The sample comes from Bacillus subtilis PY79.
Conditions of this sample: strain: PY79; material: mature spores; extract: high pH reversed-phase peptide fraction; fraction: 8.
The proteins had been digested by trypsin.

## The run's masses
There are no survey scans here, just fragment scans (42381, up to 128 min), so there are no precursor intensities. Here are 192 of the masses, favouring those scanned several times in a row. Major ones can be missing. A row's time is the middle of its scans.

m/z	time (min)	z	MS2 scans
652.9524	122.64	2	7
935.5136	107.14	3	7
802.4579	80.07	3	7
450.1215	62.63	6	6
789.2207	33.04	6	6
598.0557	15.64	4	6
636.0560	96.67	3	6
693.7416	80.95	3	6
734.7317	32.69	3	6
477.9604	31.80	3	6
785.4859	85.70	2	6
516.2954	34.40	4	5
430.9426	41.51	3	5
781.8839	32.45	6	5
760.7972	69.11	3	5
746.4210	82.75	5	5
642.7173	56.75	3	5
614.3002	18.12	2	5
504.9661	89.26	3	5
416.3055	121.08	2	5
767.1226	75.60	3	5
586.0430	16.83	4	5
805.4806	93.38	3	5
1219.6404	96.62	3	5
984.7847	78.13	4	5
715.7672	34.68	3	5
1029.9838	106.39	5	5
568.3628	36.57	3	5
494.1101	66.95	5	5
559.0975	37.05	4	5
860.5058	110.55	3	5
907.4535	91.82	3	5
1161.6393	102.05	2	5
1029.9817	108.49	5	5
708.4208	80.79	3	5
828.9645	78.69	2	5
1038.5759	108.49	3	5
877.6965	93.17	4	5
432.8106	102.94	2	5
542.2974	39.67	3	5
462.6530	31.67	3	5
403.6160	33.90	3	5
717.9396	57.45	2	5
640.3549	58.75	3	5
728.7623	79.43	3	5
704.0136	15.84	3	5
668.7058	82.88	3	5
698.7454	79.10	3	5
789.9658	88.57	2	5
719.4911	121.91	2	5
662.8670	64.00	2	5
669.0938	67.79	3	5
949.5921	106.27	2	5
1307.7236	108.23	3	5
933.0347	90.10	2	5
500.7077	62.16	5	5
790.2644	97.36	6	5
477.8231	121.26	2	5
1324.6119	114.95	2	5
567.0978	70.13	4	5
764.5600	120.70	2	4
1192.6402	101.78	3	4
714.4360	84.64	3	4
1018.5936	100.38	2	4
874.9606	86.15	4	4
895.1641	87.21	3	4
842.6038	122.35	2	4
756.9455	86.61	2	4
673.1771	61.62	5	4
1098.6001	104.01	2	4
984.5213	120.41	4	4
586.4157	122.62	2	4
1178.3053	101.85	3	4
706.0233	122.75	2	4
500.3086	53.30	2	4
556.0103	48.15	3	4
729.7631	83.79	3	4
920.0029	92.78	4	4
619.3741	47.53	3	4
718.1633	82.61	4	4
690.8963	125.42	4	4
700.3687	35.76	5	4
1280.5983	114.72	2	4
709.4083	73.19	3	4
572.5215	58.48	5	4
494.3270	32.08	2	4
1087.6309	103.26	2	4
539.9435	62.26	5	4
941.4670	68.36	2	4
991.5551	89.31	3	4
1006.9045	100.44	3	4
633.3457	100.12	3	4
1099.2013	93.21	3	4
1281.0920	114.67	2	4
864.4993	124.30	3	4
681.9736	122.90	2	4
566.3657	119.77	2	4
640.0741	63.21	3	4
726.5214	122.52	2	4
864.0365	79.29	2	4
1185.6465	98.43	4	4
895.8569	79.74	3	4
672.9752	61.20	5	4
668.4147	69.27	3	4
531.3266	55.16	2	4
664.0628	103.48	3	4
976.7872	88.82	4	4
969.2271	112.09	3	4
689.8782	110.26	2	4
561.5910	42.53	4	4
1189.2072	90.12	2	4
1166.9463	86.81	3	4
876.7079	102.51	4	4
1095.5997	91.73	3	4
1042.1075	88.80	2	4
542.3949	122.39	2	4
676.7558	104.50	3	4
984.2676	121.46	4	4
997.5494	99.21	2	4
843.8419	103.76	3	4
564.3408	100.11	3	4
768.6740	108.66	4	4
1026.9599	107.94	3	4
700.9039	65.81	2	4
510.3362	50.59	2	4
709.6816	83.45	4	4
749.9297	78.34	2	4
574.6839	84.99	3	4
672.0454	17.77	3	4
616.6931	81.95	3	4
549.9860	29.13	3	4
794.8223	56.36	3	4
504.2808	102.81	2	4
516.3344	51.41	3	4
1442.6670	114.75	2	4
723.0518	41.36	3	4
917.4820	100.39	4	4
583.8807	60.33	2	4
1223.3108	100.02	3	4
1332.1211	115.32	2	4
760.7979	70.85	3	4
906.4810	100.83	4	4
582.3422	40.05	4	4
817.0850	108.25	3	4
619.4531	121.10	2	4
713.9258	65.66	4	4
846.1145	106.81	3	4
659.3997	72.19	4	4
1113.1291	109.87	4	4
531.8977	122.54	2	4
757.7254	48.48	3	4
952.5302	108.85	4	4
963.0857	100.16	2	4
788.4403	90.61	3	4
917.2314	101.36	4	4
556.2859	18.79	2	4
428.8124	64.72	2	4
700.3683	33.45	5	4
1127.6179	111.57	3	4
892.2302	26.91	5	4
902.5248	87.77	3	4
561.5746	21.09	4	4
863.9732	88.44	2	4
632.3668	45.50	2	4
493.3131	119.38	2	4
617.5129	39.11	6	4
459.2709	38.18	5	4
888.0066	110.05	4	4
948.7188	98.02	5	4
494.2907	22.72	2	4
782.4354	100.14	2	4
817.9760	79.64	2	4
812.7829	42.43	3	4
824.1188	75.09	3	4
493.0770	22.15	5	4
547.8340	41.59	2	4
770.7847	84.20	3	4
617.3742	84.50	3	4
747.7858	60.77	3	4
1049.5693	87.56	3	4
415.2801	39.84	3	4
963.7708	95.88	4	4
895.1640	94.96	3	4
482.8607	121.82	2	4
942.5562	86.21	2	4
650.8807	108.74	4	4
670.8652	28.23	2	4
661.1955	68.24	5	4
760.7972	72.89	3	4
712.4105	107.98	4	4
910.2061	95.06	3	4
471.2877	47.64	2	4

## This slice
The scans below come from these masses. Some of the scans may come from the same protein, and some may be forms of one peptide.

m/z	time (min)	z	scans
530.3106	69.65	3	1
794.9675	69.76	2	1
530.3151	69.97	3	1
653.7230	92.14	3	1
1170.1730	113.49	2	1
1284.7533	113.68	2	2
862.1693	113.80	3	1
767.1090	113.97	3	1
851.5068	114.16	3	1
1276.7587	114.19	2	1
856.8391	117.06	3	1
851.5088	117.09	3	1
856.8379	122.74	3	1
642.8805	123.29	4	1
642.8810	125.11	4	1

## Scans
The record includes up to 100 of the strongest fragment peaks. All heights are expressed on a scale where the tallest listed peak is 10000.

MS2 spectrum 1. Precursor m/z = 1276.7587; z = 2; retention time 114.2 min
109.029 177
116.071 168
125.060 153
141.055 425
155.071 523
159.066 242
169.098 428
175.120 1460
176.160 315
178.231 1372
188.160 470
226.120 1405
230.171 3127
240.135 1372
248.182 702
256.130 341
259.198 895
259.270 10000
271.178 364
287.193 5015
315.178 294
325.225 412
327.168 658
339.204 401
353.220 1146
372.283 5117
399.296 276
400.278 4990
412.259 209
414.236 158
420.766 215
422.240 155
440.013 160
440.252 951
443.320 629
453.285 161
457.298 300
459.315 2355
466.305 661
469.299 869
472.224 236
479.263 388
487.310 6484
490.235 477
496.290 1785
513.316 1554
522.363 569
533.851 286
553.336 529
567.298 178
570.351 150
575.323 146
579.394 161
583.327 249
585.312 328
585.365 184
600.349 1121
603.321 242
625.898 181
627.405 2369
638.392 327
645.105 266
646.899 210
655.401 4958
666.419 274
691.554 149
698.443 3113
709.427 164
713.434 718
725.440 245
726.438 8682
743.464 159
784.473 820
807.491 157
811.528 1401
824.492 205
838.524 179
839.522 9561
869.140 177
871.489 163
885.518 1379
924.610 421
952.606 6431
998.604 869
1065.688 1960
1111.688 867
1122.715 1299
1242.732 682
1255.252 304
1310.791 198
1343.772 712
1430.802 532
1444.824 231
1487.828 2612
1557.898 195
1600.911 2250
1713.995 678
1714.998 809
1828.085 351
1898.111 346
Best hit: [TMT6plex]-GISPAALIIGSTMLITALSPQIR
Reliability: secure, 99%
Source protein: Uncharacterized protein YhcM (yhcM, P54597)
Annotation:
  839.522 b7
  726.438 b6
  487.310 b3
  952.606 b8
  372.283 a2
  287.193 b1
  400.278 b2
  655.401 b5
  230.171 whole tag
  698.443 a6
  1487.828 y14
  627.405 a5
  459.315 a3
  1600.911 y15
  1065.688 b9
  496.290 y4-NH3
  513.316 y4
  175.120 y1
  226.120 internal PQ
  811.528 a7
  885.518 y8
  240.135 internal PAA
  1122.715 b10
  353.220 internal PAAL
  600.349 y5
  259.198 a1
  998.604 y9
  469.299 b3-H2O
  1111.688 y10
  784.473 y7
  1714.998 y16 isotope
  713.434 y6
  1343.772 y12
  1242.732 y11
  1713.995 y16
  466.305 internal PAALI
  327.168 internal SPAA
  1430.802 y13
  169.098 internal PA
  924.610 a8
  339.204 internal PQI
  271.178 y2-NH3
  1898.111 y18
  256.130 internal SPA
  583.327 y5-NH3
  1310.791 b12

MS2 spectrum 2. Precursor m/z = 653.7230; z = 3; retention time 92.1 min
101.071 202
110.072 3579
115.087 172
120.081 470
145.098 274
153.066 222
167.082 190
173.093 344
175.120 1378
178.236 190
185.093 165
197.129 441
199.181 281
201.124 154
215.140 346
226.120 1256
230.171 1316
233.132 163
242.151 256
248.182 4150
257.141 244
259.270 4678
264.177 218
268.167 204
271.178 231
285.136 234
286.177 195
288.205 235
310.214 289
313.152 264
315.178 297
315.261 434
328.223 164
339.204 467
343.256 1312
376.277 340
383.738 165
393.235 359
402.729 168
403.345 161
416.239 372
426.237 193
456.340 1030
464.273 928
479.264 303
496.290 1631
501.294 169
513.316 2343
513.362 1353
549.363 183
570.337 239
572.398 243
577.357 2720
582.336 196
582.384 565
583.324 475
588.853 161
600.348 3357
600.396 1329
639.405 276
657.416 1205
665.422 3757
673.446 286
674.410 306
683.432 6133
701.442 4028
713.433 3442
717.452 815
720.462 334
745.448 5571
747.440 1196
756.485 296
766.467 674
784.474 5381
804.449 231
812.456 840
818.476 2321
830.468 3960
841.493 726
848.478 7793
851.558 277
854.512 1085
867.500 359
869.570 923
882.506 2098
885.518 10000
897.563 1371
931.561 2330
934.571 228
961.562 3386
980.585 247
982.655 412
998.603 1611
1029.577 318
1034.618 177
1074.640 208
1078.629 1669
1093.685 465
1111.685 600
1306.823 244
Relative to scan 1, the neutral mass is about 593.36 Da lighter. Shared peaks include scan 1's y1, y4, y5, y6, y7, y8, y9 and y10.
Best hit: [TMT6plex]-IIGSTM[Oxidation]LITALSPQIR
Reliability: secure, 99%
Source protein: Uncharacterized protein YhcM (yhcM, P54597)
Annotation:
  885.518 y8
  848.478 b6
  683.432 b5-H2O
  784.474 y7
  701.442 b5
  830.468 b6-H2O
  713.433 y6
  961.562 b7
  600.348 y5
  513.316 y4
  496.290 y4-NH3
  998.603 y9
  175.120 y1
  897.563 b7-CH4SO
  513.362 b3
  600.396 b4
  230.171 whole tag
  343.256 b1
  226.120 internal PQ
  456.340 b2
  766.467 y7-H2O
  1111.685 y10
  582.384 b4-H2O
  583.324 y5-NH3
  339.204 internal PQI
  1093.685 y10-H2O
  197.129 internal IT-H2O
  315.261 a1
  867.500 y8-H2O
  215.140 internal IT
  173.093 internal TA
  310.214 internal LIT-H2O
  673.446 a5
  145.098 internal TA-CO
  313.152 internal SPQ
  242.151 internal QI
  980.585 y9-H2O
  572.398 a4
  288.205 y2
  271.178 y2-NH3
  1074.640 b8
  268.167 internal ITA-H2O
  101.071 imm Q
  582.336 y5-H2O
  286.177 internal ITA
  426.237 internal LSPQ
  167.082 internal SP-H2O
  185.093 internal SP
  383.738 y7-H2O++
  328.223 internal LIT
  201.124 internal LS

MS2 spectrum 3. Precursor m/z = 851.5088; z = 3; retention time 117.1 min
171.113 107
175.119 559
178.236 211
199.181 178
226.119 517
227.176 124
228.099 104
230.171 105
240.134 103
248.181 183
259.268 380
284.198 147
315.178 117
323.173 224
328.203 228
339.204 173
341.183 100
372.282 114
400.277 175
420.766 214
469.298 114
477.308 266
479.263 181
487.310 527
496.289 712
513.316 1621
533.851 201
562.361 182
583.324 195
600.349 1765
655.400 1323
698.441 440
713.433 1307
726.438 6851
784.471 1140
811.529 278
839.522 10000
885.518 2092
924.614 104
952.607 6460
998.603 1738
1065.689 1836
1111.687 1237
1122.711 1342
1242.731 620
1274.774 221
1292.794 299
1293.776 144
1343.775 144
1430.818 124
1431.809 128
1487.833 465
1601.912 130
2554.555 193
Same neutral mass as scan 1, in a different charge state, but 3 min later. Shared peaks include that scan's y7, y8, y9, y10, y11, y12, y13 and y14.
Best hit: [TMT6plex]-GISPAALIIGSTMLITALSPQIR
Reliability: secure, 99%
Source protein: Uncharacterized protein YhcM (yhcM, P54597)
Annotation:
  839.522 b7
  726.438 b6
  952.607 b8
  885.518 y8
  1065.689 b9
  600.349 y5
  998.603 y9
  513.316 y4
  1122.711 b10
  655.400 b5
  713.433 y6
  1111.687 y10
  784.471 y7
  496.289 y4-NH3
  1242.731 y11
  175.119 y1
  487.310 b3
  226.119 internal PQ
  1487.833 y14
  698.441 a6
  1292.794 b12-H2O
  811.529 a7
  583.324 y5-NH3
  199.181 internal LI-CO
  400.277 b2
  339.204 internal PQI
  284.198 internal IIG
  1343.775 y12
  1430.818 y13
  227.176 internal LI
  469.298 b3-H2O
  372.282 a2
  171.113 internal IG
  230.171 whole tag
  924.614 a8
  240.134 internal PAA

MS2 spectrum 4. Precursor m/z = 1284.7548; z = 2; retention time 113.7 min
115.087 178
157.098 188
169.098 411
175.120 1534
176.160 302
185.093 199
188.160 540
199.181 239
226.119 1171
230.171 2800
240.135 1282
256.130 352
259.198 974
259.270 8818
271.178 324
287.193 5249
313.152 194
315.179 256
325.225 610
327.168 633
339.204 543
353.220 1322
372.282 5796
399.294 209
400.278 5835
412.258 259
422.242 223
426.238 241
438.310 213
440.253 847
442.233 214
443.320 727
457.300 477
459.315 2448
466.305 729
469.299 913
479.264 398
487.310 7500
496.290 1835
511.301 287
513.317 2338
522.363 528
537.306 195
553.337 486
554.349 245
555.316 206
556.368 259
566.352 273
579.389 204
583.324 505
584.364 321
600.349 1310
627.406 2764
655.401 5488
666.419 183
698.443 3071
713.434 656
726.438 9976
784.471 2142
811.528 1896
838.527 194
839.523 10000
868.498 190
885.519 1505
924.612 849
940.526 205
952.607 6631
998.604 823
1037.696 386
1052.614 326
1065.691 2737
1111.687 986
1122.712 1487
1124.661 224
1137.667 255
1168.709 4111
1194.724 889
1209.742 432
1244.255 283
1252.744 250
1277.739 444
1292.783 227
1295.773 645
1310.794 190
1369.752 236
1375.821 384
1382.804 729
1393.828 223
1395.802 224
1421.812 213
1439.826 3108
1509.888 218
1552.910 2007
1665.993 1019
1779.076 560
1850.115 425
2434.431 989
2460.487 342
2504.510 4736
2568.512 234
Compared with scan 3, this peptide measures about 15.99 Da heavier. Recurring here: that scan's y1, y4, y5, y6, y7, y8, y9 and y10.
Best hit: [TMT6plex]-GISPAALIIGSTM[Oxidation]LITALSPQIR
Reliability: secure, 99%
Source protein: Uncharacterized protein YhcM (yhcM, P54597)
Annotation:
  839.523 b7
  726.438 b6
  487.310 b3
  952.607 b8
  400.278 b2
  372.282 a2
  655.401 b5
  287.193 b1
  1439.826 b13-H2O
  698.443 a6
  230.171 whole tag
  627.406 a5
  1065.691 b9
  459.315 a3
  513.317 y4
  784.471 y7
  1552.910 b14-H2O
  811.528 a7
  496.290 y4-NH3
  175.120 y1
  885.519 y8
  1122.712 b10
  353.220 internal PAAL
  600.349 y5
  240.135 internal PAA
  226.119 internal PQ
  1665.993 b15-H2O
  1111.687 y10
  259.198 a1
  469.299 b3-H2O
  1194.724 y11-CH4SO
  924.612 a8
  998.604 y9
  466.305 internal PAALI
  1382.804 y13-CH4SO
  713.434 y6
  1295.773 y12-CH4SO
  327.168 internal SPAA
  1779.076 y17-CH4SO
  339.204 internal PQI
  583.324 y5-NH3
  1209.742 b11
  1850.115 y18-CH4SO
  169.098 internal PA
  1037.696 a9
  256.130 internal SPA
  271.178 y2-NH3
  584.364 b4
  566.352 b4-H2O
  556.368 a4
  426.238 internal LSPQ
  2568.512 precursor
  1292.783 b12-H2O
  1393.828 b13-CH4SO
  579.389 internal PAALII
  185.093 internal SP
  313.152 internal SPQ
  868.498 y8-NH3
  1310.794 b12
  157.098 internal SP-CO

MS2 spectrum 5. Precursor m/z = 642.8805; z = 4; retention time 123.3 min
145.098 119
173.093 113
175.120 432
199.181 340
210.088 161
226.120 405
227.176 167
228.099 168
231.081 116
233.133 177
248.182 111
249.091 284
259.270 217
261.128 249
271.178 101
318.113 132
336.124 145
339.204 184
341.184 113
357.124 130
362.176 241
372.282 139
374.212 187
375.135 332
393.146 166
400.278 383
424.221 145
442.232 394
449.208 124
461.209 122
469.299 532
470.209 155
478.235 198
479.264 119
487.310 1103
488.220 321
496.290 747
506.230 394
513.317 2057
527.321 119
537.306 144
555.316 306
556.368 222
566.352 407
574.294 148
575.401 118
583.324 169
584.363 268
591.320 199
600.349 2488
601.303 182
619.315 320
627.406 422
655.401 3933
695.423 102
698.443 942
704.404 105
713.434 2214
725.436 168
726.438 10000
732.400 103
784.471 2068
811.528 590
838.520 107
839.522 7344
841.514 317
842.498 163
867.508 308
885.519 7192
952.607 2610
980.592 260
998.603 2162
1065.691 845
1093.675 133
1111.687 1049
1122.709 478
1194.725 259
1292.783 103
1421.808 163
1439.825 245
Same neutral mass as scan 4, at another charge, but 10 min later. Shared peaks include that scan's y1, y4, y5, y6, y7, y8, y9 and y10.
Best hit: [TMT6plex]-GISPAALIIGSTM[Oxidation]LITALSPQIR
Reliability: secure, 99%
Source protein: Uncharacterized protein YhcM (yhcM, P54597)
Annotation:
  726.438 b6
  839.522 b7
  885.519 y8
  655.401 b5
  952.607 b8
  600.349 y5
  713.434 y6
  998.603 y9
  784.471 y7
  513.317 y4
  487.310 b3
  1111.687 y10
  698.443 a6
  1065.691 b9
  496.290 y4-NH3
  811.528 a7
  469.299 b3-H2O
  1122.709 b10
  175.120 y1
  627.406 a5
  566.352 b4-H2O
  226.120 internal PQ
  400.278 b2
  199.181 internal LI-CO
  867.508 y8-H2O
  249.091 internal TM[Oxidation]
  584.363 b4
  980.592 y9-H2O
  1194.725 y11-CH4SO
  261.128 internal M[Oxidation]L
  1439.825 b13-H2O
  362.176 internal TM[Oxidation]L
  556.368 a4
  374.212 internal M[Oxidation]LI
  339.204 internal PQI
  233.133 internal M[Oxidation]L-CO
  583.324 y5-NH3
  227.176 internal LI
  393.146 internal GSTM[Oxidation]
  336.124 internal STM[Oxidation]
  372.282 a2
  1093.675 y10-H2O
  318.113 internal STM[Oxidation]-H2O
  449.208 internal STM[Oxidation]L
  145.098 internal TA-CO
  231.081 internal TM[Oxidation]-H2O
  173.093 internal TA
  1292.783 b12-H2O
  695.423 y6-H2O
  271.178 y2-NH3

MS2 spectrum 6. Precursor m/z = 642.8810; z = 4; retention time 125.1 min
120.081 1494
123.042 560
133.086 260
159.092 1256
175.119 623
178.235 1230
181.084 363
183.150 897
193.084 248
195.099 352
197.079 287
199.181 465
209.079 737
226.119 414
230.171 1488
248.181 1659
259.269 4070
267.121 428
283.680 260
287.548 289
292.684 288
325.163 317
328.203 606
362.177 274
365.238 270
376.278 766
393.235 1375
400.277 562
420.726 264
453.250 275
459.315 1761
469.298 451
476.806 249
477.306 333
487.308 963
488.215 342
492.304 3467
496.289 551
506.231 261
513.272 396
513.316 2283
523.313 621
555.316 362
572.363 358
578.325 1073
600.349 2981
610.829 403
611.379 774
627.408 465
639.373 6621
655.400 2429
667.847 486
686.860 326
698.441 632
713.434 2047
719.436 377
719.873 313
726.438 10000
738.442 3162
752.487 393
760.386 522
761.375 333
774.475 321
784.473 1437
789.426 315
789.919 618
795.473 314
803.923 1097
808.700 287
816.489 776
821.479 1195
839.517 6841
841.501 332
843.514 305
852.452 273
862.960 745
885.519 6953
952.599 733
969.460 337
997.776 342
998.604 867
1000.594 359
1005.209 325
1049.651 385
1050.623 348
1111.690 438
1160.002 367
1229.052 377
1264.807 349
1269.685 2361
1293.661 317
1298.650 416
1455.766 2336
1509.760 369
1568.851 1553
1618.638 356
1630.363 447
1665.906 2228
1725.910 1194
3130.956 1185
The same neutral mass as scan 4, at another charge, but 11 min later. Shared peaks include scan 4's y1, y4, y5, y6, y7, y8, y9 and y10.
Best hit: [TMT6plex]-GISPAALIIGSTM[Oxidation]LITALSPQIR
Reliability: secure, 99%
Source protein: Uncharacterized protein YhcM (yhcM, P54597)
Annotation:
  726.438 b6
  885.519 y8
  839.517 b7
  600.349 y5
  655.400 b5
  513.316 y4
  713.434 y6
  459.315 a3
  230.171 whole tag
  784.473 y7
  487.308 b3
  998.604 y9
  952.599 b8
  698.441 a6
  175.119 y1
  400.277 b2
  496.289 y4-NH3
  627.408 a5
  469.298 b3-H2O
  1111.690 y10
  362.177 internal TM[Oxidation]L

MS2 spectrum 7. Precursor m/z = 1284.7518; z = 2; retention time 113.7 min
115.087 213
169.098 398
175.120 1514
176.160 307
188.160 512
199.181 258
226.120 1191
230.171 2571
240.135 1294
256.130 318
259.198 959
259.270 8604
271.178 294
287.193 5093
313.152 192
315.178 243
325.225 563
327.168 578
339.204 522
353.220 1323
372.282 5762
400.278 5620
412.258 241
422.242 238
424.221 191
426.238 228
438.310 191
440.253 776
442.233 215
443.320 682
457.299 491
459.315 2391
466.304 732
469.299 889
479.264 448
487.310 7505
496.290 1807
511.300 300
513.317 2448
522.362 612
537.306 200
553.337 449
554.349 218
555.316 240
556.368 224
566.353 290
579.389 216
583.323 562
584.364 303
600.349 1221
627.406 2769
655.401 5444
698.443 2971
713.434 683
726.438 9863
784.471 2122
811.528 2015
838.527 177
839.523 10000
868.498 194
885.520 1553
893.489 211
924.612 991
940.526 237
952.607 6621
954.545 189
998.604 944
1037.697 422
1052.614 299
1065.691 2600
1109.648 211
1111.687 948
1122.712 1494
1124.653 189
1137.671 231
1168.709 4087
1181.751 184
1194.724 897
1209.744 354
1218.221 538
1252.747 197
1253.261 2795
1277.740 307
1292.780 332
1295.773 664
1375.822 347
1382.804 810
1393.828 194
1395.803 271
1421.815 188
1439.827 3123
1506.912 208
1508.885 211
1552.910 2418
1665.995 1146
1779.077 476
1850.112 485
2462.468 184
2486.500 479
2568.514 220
Same neutral mass as scan 5, in a different charge state, but 10 min earlier. Shared peaks include that scan's y1, y4, y5, y6, y7, y8, y9 and y10.
Best hit: [TMT6plex]-GISPAALIIGSTM[Oxidation]LITALSPQIR
Reliability: secure, 99%
Source protein: Uncharacterized protein YhcM (yhcM, P54597)
Annotation:
  839.523 b7
  726.438 b6
  487.310 b3
  952.607 b8
  372.282 a2
  400.278 b2
  655.401 b5
  287.193 b1
  1439.827 b13-H2O
  698.443 a6
  627.406 a5
  1065.691 b9
  230.171 whole tag
  513.317 y4
  1552.910 b14-H2O
  459.315 a3
  784.471 y7
  811.528 a7
  496.290 y4-NH3
  885.520 y8
  175.120 y1
  1122.712 b10
  353.220 internal PAAL
  240.135 internal PAA
  600.349 y5
  226.120 internal PQ
  1665.995 b15-H2O
  924.612 a8
  259.198 a1
  1111.687 y10
  998.604 y9
  1194.724 y11-CH4SO
  469.299 b3-H2O
  1382.804 y13-CH4SO
  466.304 internal PAALI
  713.434 y6
  1295.773 y12-CH4SO
  327.168 internal SPAA
  583.323 y5-NH3
  339.204 internal PQI
  1850.112 y18-CH4SO
  1779.077 y17-CH4SO
  1037.697 a9
  169.098 internal PA
  1209.744 b11
  1292.780 b12-H2O
  256.130 internal SPA
  584.364 b4
  271.178 y2-NH3
  566.353 b4-H2O
  426.238 internal LSPQ
  556.368 a4
  2568.514 precursor
  579.389 internal PAALII
  1506.912 b14-CH4SO
  1393.828 b13-CH4SO
  868.498 y8-NH3
  313.152 internal SPQ
  1181.751 a11

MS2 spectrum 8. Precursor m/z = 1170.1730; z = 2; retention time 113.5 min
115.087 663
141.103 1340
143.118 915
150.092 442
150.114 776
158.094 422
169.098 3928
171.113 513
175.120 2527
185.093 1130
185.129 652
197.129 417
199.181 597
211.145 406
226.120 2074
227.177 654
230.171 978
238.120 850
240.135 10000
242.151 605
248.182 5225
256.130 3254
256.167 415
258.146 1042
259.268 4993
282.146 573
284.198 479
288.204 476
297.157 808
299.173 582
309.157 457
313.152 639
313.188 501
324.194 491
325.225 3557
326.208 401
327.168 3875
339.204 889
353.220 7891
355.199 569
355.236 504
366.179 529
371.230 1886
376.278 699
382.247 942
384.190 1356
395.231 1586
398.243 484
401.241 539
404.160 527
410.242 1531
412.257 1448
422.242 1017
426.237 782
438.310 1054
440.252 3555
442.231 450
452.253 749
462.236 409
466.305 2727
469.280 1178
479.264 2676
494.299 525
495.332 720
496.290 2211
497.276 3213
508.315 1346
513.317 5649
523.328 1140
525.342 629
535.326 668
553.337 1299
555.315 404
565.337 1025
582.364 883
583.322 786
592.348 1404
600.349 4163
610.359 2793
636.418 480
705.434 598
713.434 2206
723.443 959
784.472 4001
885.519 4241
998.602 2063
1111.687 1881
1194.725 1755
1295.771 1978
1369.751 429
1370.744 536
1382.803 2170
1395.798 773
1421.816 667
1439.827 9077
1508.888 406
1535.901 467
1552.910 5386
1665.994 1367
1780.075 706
Relative to scan 7, this peptide measures about 229.16 Da lighter. Recurring here: that scan's y1, y4, y5, y6, y7, y8, y9 and y10. Shifted by that mass: scan 7's b3 to 258.146, b4 to 355.199, b5 to 426.237, b6 to 497.276, b7 to 610.359.
Best hit: GISPAALIIGSTM[Oxidation]LITALSPQIR
Reliability: secure, 99%
Source protein: Uncharacterized protein YhcM (yhcM, P54597)
Annotation:
  240.135 b3-H2O
  1439.827 y14-CH4SO
  353.220 internal PAAL
  513.317 y4
  1552.910 y15-CH4SO
  885.519 y8
  600.349 y5
  784.472 y7
  327.168 internal SPAA
  256.130 internal SPA
  497.276 b6
  610.359 b7
  466.305 internal PAALI
  479.264 b6-H2O
  175.120 y1
  496.290 y4-NH3
  713.434 y6
  1382.803 y13-CH4SO
  998.602 y9
  1295.771 y12-CH4SO
  371.230 internal IIGS
  1111.687 y10
  1194.725 y11-CH4SO
  592.348 b7-H2O
  1665.994 y16-CH4SO
  469.280 a6
  258.146 b3
  723.443 b8
  143.118 a2
  339.204 internal PQI
  582.364 a7
  238.120 internal SPA-H2O
  583.322 y5-NH3
  426.237 b5
  313.152 internal SPQ
  705.434 b8-H2O
  355.199 b4
  171.113 b2
  398.243 a5
  284.198 internal IIG
  288.204 y2
  158.094 y1-NH3
  256.167 internal AAL

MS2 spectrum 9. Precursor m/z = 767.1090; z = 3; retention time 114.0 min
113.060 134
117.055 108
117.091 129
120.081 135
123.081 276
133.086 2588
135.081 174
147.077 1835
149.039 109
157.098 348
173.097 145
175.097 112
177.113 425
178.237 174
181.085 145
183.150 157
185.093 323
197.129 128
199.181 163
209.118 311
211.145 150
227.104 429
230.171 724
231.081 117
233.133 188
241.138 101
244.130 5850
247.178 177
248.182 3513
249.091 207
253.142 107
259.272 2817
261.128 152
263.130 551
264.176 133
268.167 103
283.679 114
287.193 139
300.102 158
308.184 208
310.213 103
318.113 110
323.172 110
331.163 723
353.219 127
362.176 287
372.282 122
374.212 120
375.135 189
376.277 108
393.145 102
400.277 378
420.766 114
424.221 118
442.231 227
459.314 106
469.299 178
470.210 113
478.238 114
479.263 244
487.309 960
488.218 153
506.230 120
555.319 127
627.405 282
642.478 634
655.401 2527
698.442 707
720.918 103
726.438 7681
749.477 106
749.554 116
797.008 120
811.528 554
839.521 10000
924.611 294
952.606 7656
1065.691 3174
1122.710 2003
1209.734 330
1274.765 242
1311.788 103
Compared with scan 7, this peptide measures about 269.18 Da lighter. Recurring here: scan 7's b3, b5, b6, b7, b8, b9, b10 and b11. Moved by the same mass: scan 7's y4 to 244.130 (y2 here), y5 to 331.163 (y3 here).
Best hit: [TMT6plex]-GISPAALIIGSTM[Oxidation]LITALSPQ
Reliability: secure, 99%
Source protein: Uncharacterized protein YhcM (yhcM, P54597)
Annotation:
  839.521 b7
  726.438 b6
  952.606 b8
  244.130 y2
  1065.691 b9
  655.401 b5
  1122.710 b10
  147.077 y1
  487.309 b3
  230.171 whole tag
  331.163 y3
  698.442 a6
  811.528 a7
  227.104 y2-NH3
  400.277 b2
  157.098 internal SP-CO
  1209.734 b11
  185.093 internal SP
  924.611 a8
  362.176 internal TM[Oxidation]L
  627.405 a5
  249.091 internal TM[Oxidation]
  233.133 internal M[Oxidation]L-CO
  469.299 b3-H2O
  261.128 internal M[Oxidation]L
  287.193 b1
  353.219 internal PAAL
  372.282 a2
  374.212 internal M[Oxidation]LI
  231.081 internal TM[Oxidation]-H2O
  459.314 a3
  393.145 internal GSTM[Oxidation]

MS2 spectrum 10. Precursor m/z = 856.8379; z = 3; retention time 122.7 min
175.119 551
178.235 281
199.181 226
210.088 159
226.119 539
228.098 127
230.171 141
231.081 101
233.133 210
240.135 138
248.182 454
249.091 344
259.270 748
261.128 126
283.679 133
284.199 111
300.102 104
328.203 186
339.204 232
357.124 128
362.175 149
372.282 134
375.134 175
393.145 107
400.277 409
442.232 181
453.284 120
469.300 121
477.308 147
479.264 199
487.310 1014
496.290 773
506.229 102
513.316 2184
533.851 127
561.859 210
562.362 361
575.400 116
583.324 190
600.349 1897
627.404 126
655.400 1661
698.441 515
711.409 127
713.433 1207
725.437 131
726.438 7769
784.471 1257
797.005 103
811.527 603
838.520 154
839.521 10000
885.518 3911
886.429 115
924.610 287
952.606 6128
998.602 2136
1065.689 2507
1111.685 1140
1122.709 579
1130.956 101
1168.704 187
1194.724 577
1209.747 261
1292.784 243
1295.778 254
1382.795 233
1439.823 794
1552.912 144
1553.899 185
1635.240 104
Same neutral mass as scan 5, at another charge. Shared peaks include that scan's y1, y4, y5, y6, y7, y8, y9 and y10.
Best hit: [TMT6plex]-GISPAALIIGSTM[Oxidation]LITALSPQIR
Reliability: secure, 99%
Source protein: Uncharacterized protein YhcM (yhcM, P54597)
Annotation:
  839.521 b7
  726.438 b6
  952.606 b8
  885.518 y8
  1065.689 b9
  513.316 y4
  998.602 y9
  600.349 y5
  655.400 b5
  784.471 y7
  713.433 y6
  1111.685 y10
  487.310 b3
  1439.823 b13-H2O
  496.290 y4-NH3
  811.527 a7
  1122.709 b10
  1194.724 y11-CH4SO
  175.119 y1
  226.119 internal PQ
  698.441 a6
  400.277 b2
  249.091 internal TM[Oxidation]
  924.610 a8
  1209.747 b11
  1295.778 y12-CH4SO
  1292.784 b12-H2O
  339.204 internal PQI
  233.133 internal M[Oxidation]L-CO
  583.324 y5-NH3
  362.175 internal TM[Oxidation]L
  1552.912 b14-H2O
  230.171 whole tag
  240.135 internal PAA
  372.282 a2
  627.404 a5
  261.128 internal M[Oxidation]L
  469.300 b3-H2O
  284.199 internal IIG
  393.145 internal GSTM[Oxidation]
  231.081 internal TM[Oxidation]-H2O

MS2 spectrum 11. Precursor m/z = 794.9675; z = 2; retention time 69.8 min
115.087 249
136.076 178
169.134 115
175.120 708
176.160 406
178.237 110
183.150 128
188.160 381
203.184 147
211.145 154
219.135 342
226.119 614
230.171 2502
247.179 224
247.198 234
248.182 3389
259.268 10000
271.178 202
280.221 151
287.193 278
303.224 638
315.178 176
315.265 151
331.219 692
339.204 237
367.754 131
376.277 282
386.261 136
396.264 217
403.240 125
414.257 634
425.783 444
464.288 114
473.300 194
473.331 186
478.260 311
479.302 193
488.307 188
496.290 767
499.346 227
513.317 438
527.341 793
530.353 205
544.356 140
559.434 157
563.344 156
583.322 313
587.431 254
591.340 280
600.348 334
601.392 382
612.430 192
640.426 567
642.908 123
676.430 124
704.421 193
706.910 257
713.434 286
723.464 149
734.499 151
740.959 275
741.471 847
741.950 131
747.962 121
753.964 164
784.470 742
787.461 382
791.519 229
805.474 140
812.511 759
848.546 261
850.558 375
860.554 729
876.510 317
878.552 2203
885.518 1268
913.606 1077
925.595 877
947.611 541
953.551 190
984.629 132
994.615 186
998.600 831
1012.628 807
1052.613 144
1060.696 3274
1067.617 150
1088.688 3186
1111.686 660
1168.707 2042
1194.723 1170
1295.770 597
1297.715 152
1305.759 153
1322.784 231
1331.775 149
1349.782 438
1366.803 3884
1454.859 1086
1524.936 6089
Against scan 2, this peptide measures about 370.23 Da lighter. The peaks in common include scan 2's y1, y4, y5, y6, y7, y8, y9 and y10. Moved by the same mass: scan 2's b5 to 331.219 (b1 here), b6 to 478.260 (b2 here), b7 to 591.340 (b3 here), b8 to 704.421 (b4 here).
Best hit: [TMT6plex]-TM[Oxidation]LITALSPQIR
Reliability: probable, 90%
Source protein: Uncharacterized protein YhcM (yhcM, P54597)
Annotation:
  230.171 whole tag
  885.518 y8
  1194.723 y11-CH4SO
  925.595 b7-CH4SO
  741.471 b5-CH4SO
  998.600 y9
  1012.628 b8-CH4SO
  527.341 b3-CH4SO
  496.290 y4-NH3
  812.511 b6-CH4SO
  784.470 y7
  175.120 y1
  331.219 b1
  1111.686 y10
  303.224 a1
  414.257 b2-CH4SO
  640.426 b4-CH4SO
  513.317 y4
  787.461 b5-H2O
  600.348 y5
  876.510 b6
  583.322 y5-NH3
  478.260 b2
  713.434 y6
  591.340 b3
  271.178 y2-NH3
  704.421 b4
  563.344 a3
  805.474 b5
  676.430 a4

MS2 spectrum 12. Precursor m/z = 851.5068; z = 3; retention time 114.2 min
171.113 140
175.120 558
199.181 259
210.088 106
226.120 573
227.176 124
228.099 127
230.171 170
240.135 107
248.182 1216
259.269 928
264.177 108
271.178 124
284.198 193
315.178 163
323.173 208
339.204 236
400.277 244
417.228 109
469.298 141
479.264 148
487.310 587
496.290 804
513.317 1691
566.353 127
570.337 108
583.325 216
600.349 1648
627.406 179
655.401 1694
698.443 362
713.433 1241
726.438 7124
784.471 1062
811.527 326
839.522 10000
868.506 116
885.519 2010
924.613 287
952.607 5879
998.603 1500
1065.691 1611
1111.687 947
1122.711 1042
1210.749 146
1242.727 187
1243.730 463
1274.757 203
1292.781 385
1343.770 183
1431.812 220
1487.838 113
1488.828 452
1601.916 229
The same neutral mass as scan 1, in a different charge state and at about the same time. The peaks in common include that scan's y6, y7, y8, y9, y10, y11, y12 and y14.
Best hit: [TMT6plex]-GISPAALIIGSTMLITALSPQIR
Reliability: secure, 99%
Source protein: Uncharacterized protein YhcM (yhcM, P54597)
Annotation:
  839.522 b7
  726.438 b6
  952.607 b8
  885.519 y8
  655.401 b5
  513.317 y4
  600.349 y5
  1065.691 b9
  998.603 y9
  713.433 y6
  784.471 y7
  1122.711 b10
  1111.687 y10
  496.290 y4-NH3
  487.310 b3
  226.120 internal PQ
  175.120 y1
  1292.781 b12-H2O
  698.443 a6
  811.527 a7
  924.613 a8
  199.181 internal LI-CO
  400.277 b2
  339.204 internal PQI
  583.325 y5-NH3
  284.198 internal IIG
  1242.727 y11
  1343.770 y12
  627.406 a5
  230.171 whole tag
  469.298 b3-H2O
  171.113 internal IG
  566.353 b4-H2O
  271.178 y2-NH3
  227.176 internal LI
  1487.838 y14
  240.135 internal PAA

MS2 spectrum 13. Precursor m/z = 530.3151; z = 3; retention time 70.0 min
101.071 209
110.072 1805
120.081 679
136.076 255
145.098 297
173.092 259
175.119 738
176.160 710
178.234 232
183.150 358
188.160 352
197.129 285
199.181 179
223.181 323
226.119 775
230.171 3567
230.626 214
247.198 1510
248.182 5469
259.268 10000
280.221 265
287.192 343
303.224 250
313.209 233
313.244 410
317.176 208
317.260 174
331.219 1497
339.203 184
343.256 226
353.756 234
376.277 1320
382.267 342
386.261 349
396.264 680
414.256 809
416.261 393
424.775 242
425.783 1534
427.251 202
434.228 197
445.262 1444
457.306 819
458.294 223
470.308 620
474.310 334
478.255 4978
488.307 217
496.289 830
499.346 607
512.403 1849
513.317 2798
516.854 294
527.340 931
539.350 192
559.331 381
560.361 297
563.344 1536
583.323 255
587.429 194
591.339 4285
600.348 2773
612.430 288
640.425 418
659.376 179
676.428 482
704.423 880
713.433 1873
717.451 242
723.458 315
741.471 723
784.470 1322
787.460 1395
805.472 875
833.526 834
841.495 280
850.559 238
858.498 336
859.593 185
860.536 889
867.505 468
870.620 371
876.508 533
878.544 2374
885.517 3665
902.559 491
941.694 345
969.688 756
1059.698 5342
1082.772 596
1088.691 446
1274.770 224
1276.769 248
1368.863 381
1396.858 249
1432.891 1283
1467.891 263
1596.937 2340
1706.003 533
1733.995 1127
The same neutral mass as scan 11, at another charge and at about the same time. The peaks in common include scan 11's b5, b6, y1, y4, y5, y6, y7 and y8.
Best hit: [TMT6plex]-TM[Oxidation]LITALSPQIR
Reliability: secure, 99%
Source protein: Uncharacterized protein YhcM (yhcM, P54597)
Annotation:
  478.255 b2
  591.339 b3
  885.517 y8
  230.171 whole tag
  513.317 y4
  600.348 y5
  713.433 y6
  563.344 a3
  331.219 b1
  787.460 b5-H2O
  784.470 y7
  527.340 b3-CH4SO
  704.423 b4
  805.472 b5
  496.289 y4-NH3
  414.256 b2-CH4SO
  175.119 y1
  741.471 b5-CH4SO
  876.508 b6
  676.428 a4
  867.505 y8-H2O
  640.425 b4-CH4SO
  416.261 y3
  858.498 b6-H2O
  583.323 y5-NH3
  303.224 a1
  101.071 imm Q
  339.203 internal PQI

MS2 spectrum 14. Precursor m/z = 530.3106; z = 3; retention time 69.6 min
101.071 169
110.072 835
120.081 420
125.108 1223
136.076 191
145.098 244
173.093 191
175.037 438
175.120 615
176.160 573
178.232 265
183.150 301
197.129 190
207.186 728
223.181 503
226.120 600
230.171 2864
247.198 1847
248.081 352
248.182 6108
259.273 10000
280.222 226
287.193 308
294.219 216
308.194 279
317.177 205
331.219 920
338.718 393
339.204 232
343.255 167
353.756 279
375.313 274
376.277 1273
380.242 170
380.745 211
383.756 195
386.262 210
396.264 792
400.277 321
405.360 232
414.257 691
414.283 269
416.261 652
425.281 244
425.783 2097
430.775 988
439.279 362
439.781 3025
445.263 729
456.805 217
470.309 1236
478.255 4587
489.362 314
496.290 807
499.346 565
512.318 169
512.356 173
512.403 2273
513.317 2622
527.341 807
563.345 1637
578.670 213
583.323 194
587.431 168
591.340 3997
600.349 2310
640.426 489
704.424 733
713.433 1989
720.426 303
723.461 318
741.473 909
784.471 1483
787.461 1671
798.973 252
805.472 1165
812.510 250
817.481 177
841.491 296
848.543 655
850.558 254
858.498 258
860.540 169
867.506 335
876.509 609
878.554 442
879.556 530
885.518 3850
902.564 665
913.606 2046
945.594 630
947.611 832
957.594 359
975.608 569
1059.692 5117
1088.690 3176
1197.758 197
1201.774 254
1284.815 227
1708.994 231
The same neutral mass as scan 11, at another charge and at about the same time. Recurring here: that scan's b5, b6, y1, y4, y5, y6, y7 and y8.
Best hit: [TMT6plex]-TM[Oxidation]LITALSPQIR
Reliability: probable, 90%
Source protein: Uncharacterized protein YhcM (yhcM, P54597)
Annotation:
  478.255 b2
  591.340 b3
  885.518 y8
  230.171 whole tag
  513.317 y4
  600.349 y5
  713.433 y6
  787.461 b5-H2O
  563.345 a3
  784.471 y7
  805.472 b5
  331.219 b1
  741.473 b5-CH4SO
  496.290 y4-NH3
  527.341 b3-CH4SO
  704.424 b4
  414.257 b2-CH4SO
  416.261 y3
  175.120 y1
  876.509 b6
  640.426 b4-CH4SO
  867.506 y8-H2O
  858.498 b6-H2O
  812.510 b6-CH4SO
  339.204 internal PQI
  583.323 y5-NH3
  101.071 imm Q

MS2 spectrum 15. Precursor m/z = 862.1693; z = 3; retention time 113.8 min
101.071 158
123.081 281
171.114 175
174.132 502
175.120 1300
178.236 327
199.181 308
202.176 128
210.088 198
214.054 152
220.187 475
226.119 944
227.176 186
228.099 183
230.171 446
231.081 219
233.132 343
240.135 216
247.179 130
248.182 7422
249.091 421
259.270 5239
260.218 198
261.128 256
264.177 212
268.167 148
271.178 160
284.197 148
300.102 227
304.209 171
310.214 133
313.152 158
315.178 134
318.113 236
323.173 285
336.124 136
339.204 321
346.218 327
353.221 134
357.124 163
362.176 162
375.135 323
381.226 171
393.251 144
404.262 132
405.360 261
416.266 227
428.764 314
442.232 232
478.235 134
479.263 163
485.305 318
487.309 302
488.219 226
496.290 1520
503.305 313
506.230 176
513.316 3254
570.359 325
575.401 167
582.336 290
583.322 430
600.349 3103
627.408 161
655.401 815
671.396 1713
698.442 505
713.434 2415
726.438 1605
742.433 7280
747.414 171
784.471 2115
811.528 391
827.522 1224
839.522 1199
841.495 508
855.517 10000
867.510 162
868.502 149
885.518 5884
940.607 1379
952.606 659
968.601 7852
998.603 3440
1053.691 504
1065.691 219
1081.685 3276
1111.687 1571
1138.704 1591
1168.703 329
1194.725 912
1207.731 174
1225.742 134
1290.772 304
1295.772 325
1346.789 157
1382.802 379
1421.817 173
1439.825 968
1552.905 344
Compared with scan 4, the neutral mass is about 15.99 Da heavier. Recurring here: that scan's b3, y1, y4, y6, y7, y8, y9 and y10. Moved by the same mass: scan 4's b5 to 671.396, b6 to 742.433, b7 to 855.517, b8 to 968.601, b9 to 1081.685.
Best hit: [TMT6plex]-GISP[Oxidation]AALIIGSTM[Oxidation]LITALSPQIR
Reliability: favoured, 70%
Source protein: Uncharacterized protein YhcM (yhcM, P54597), if the peptide is right
Annotation:
  855.517 b7
  968.601 b8
  742.433 b6
  885.518 y8
  998.603 y9
  1081.685 b9
  513.316 y4
  713.434 y6
  784.471 y7
  671.396 b5
  1138.704 b10
  1111.687 y10
  496.290 y4-NH3
  940.607 a8
  175.120 y1
  827.522 a7
  1439.825 y14-CH4SO
  226.119 internal PQ
  1194.725 y11-CH4SO
  1053.691 a9
  230.171 whole tag
  583.322 y5-NH3
  249.091 internal TM[Oxidation]
  1382.802 y13-CH4SO
  1552.905 y15-CH4SO
  233.132 internal M[Oxidation]L-CO
  1295.772 y12-CH4SO
  339.204 internal PQI
  199.181 internal LI-CO
  487.309 b3
  261.128 internal M[Oxidation]L
  318.113 internal STM[Oxidation]-H2O
  416.266 y3
  231.081 internal TM[Oxidation]-H2O
  227.176 internal LI
  171.114 internal IG
  1207.731 b11-H2O
  867.510 y8-H2O
  362.176 internal TM[Oxidation]L
  271.178 y2-NH3
  313.152 internal SPQ
  101.071 imm Q
  284.197 internal IIG
  336.124 internal STM[Oxidation]
  1225.742 b11

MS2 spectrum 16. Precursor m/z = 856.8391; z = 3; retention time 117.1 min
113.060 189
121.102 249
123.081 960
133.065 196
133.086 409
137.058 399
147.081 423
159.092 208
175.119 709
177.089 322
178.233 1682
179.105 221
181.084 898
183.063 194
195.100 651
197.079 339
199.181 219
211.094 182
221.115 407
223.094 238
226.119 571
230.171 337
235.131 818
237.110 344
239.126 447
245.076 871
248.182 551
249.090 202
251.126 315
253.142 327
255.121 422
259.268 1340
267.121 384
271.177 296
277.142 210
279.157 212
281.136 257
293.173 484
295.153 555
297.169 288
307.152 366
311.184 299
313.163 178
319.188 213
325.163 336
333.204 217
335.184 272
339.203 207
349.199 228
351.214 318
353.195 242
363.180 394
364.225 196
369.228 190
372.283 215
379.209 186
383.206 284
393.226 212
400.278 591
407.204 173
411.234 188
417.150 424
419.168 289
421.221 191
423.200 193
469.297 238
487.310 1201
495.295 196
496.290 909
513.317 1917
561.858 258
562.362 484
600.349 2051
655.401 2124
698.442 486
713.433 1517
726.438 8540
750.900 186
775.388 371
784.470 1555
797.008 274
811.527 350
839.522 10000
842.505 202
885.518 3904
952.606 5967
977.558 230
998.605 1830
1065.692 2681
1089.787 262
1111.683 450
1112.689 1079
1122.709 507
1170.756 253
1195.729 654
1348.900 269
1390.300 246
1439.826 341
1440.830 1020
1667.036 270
Same neutral mass as scan 4, in a different charge state, but 3 min later. Recurring here: that scan's y1, y4, y5, y6, y7, y8, y9 and y10.
Best hit: [TMT6plex]-GISPAALIIGSTM[Oxidation]LITALSPQIR
Reliability: secure, 99%
Source protein: Uncharacterized protein YhcM (yhcM, P54597)
Annotation:
  839.522 b7
  726.438 b6
  952.606 b8
  885.518 y8
  1065.692 b9
  655.401 b5
  600.349 y5
  513.317 y4
  998.605 y9
  784.470 y7
  713.433 y6
  487.310 b3
  496.290 y4-NH3
  175.119 y1
  400.278 b2
  226.119 internal PQ
  1122.709 b10
  698.442 a6
  1111.683 y10
  811.527 a7
  1439.826 b13-H2O
  230.171 whole tag
  271.177 y2-NH3
  469.297 b3-H2O
  372.283 a2
  339.203 internal PQI
  249.090 internal TM[Oxidation]

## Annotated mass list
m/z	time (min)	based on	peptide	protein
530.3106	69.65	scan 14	[TMT6plex]-TM[Oxidation]LITALSPQIR	yhcM
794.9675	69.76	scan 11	[TMT6plex]-TM[Oxidation]LITALSPQIR	yhcM
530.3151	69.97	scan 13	[TMT6plex]-TM[Oxidation]LITALSPQIR	yhcM
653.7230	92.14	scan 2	[TMT6plex]-IIGSTM[Oxidation]LITALSPQIR	yhcM
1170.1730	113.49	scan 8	GISPAALIIGSTM[Oxidation]LITALSPQIR	yhcM
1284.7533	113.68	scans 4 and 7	[TMT6plex]-GISPAALIIGSTM[Oxidation]LITALSPQIR	yhcM
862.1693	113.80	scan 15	[TMT6plex]-GISP[Oxidation]AALIIGSTM[Oxidation]LITALSPQIR (uncertain)	yhcM, if the peptide is right
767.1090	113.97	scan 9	[TMT6plex]-GISPAALIIGSTM[Oxidation]LITALSPQ	yhcM
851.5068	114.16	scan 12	[TMT6plex]-GISPAALIIGSTMLITALSPQIR	yhcM
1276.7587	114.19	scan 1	[TMT6plex]-GISPAALIIGSTMLITALSPQIR	yhcM
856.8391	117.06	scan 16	[TMT6plex]-GISPAALIIGSTM[Oxidation]LITALSPQIR	yhcM
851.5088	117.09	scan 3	[TMT6plex]-GISPAALIIGSTMLITALSPQIR	yhcM
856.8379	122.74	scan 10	[TMT6plex]-GISPAALIIGSTM[Oxidation]LITALSPQIR	yhcM
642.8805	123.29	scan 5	[TMT6plex]-GISPAALIIGSTM[Oxidation]LITALSPQIR	yhcM
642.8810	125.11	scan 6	[TMT6plex]-GISPAALIIGSTM[Oxidation]LITALSPQIR	yhcM

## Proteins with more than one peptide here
- Scans 1, 2, 3, 4, 5, 6, 7, 8, 9, 10, 11, 12, 13, 14 and 16: 4 peptides of Uncharacterized protein YhcM (yhcM, P54597). These scans cover residues 8-30 of its 151 residues. Scan 15 may belong here too.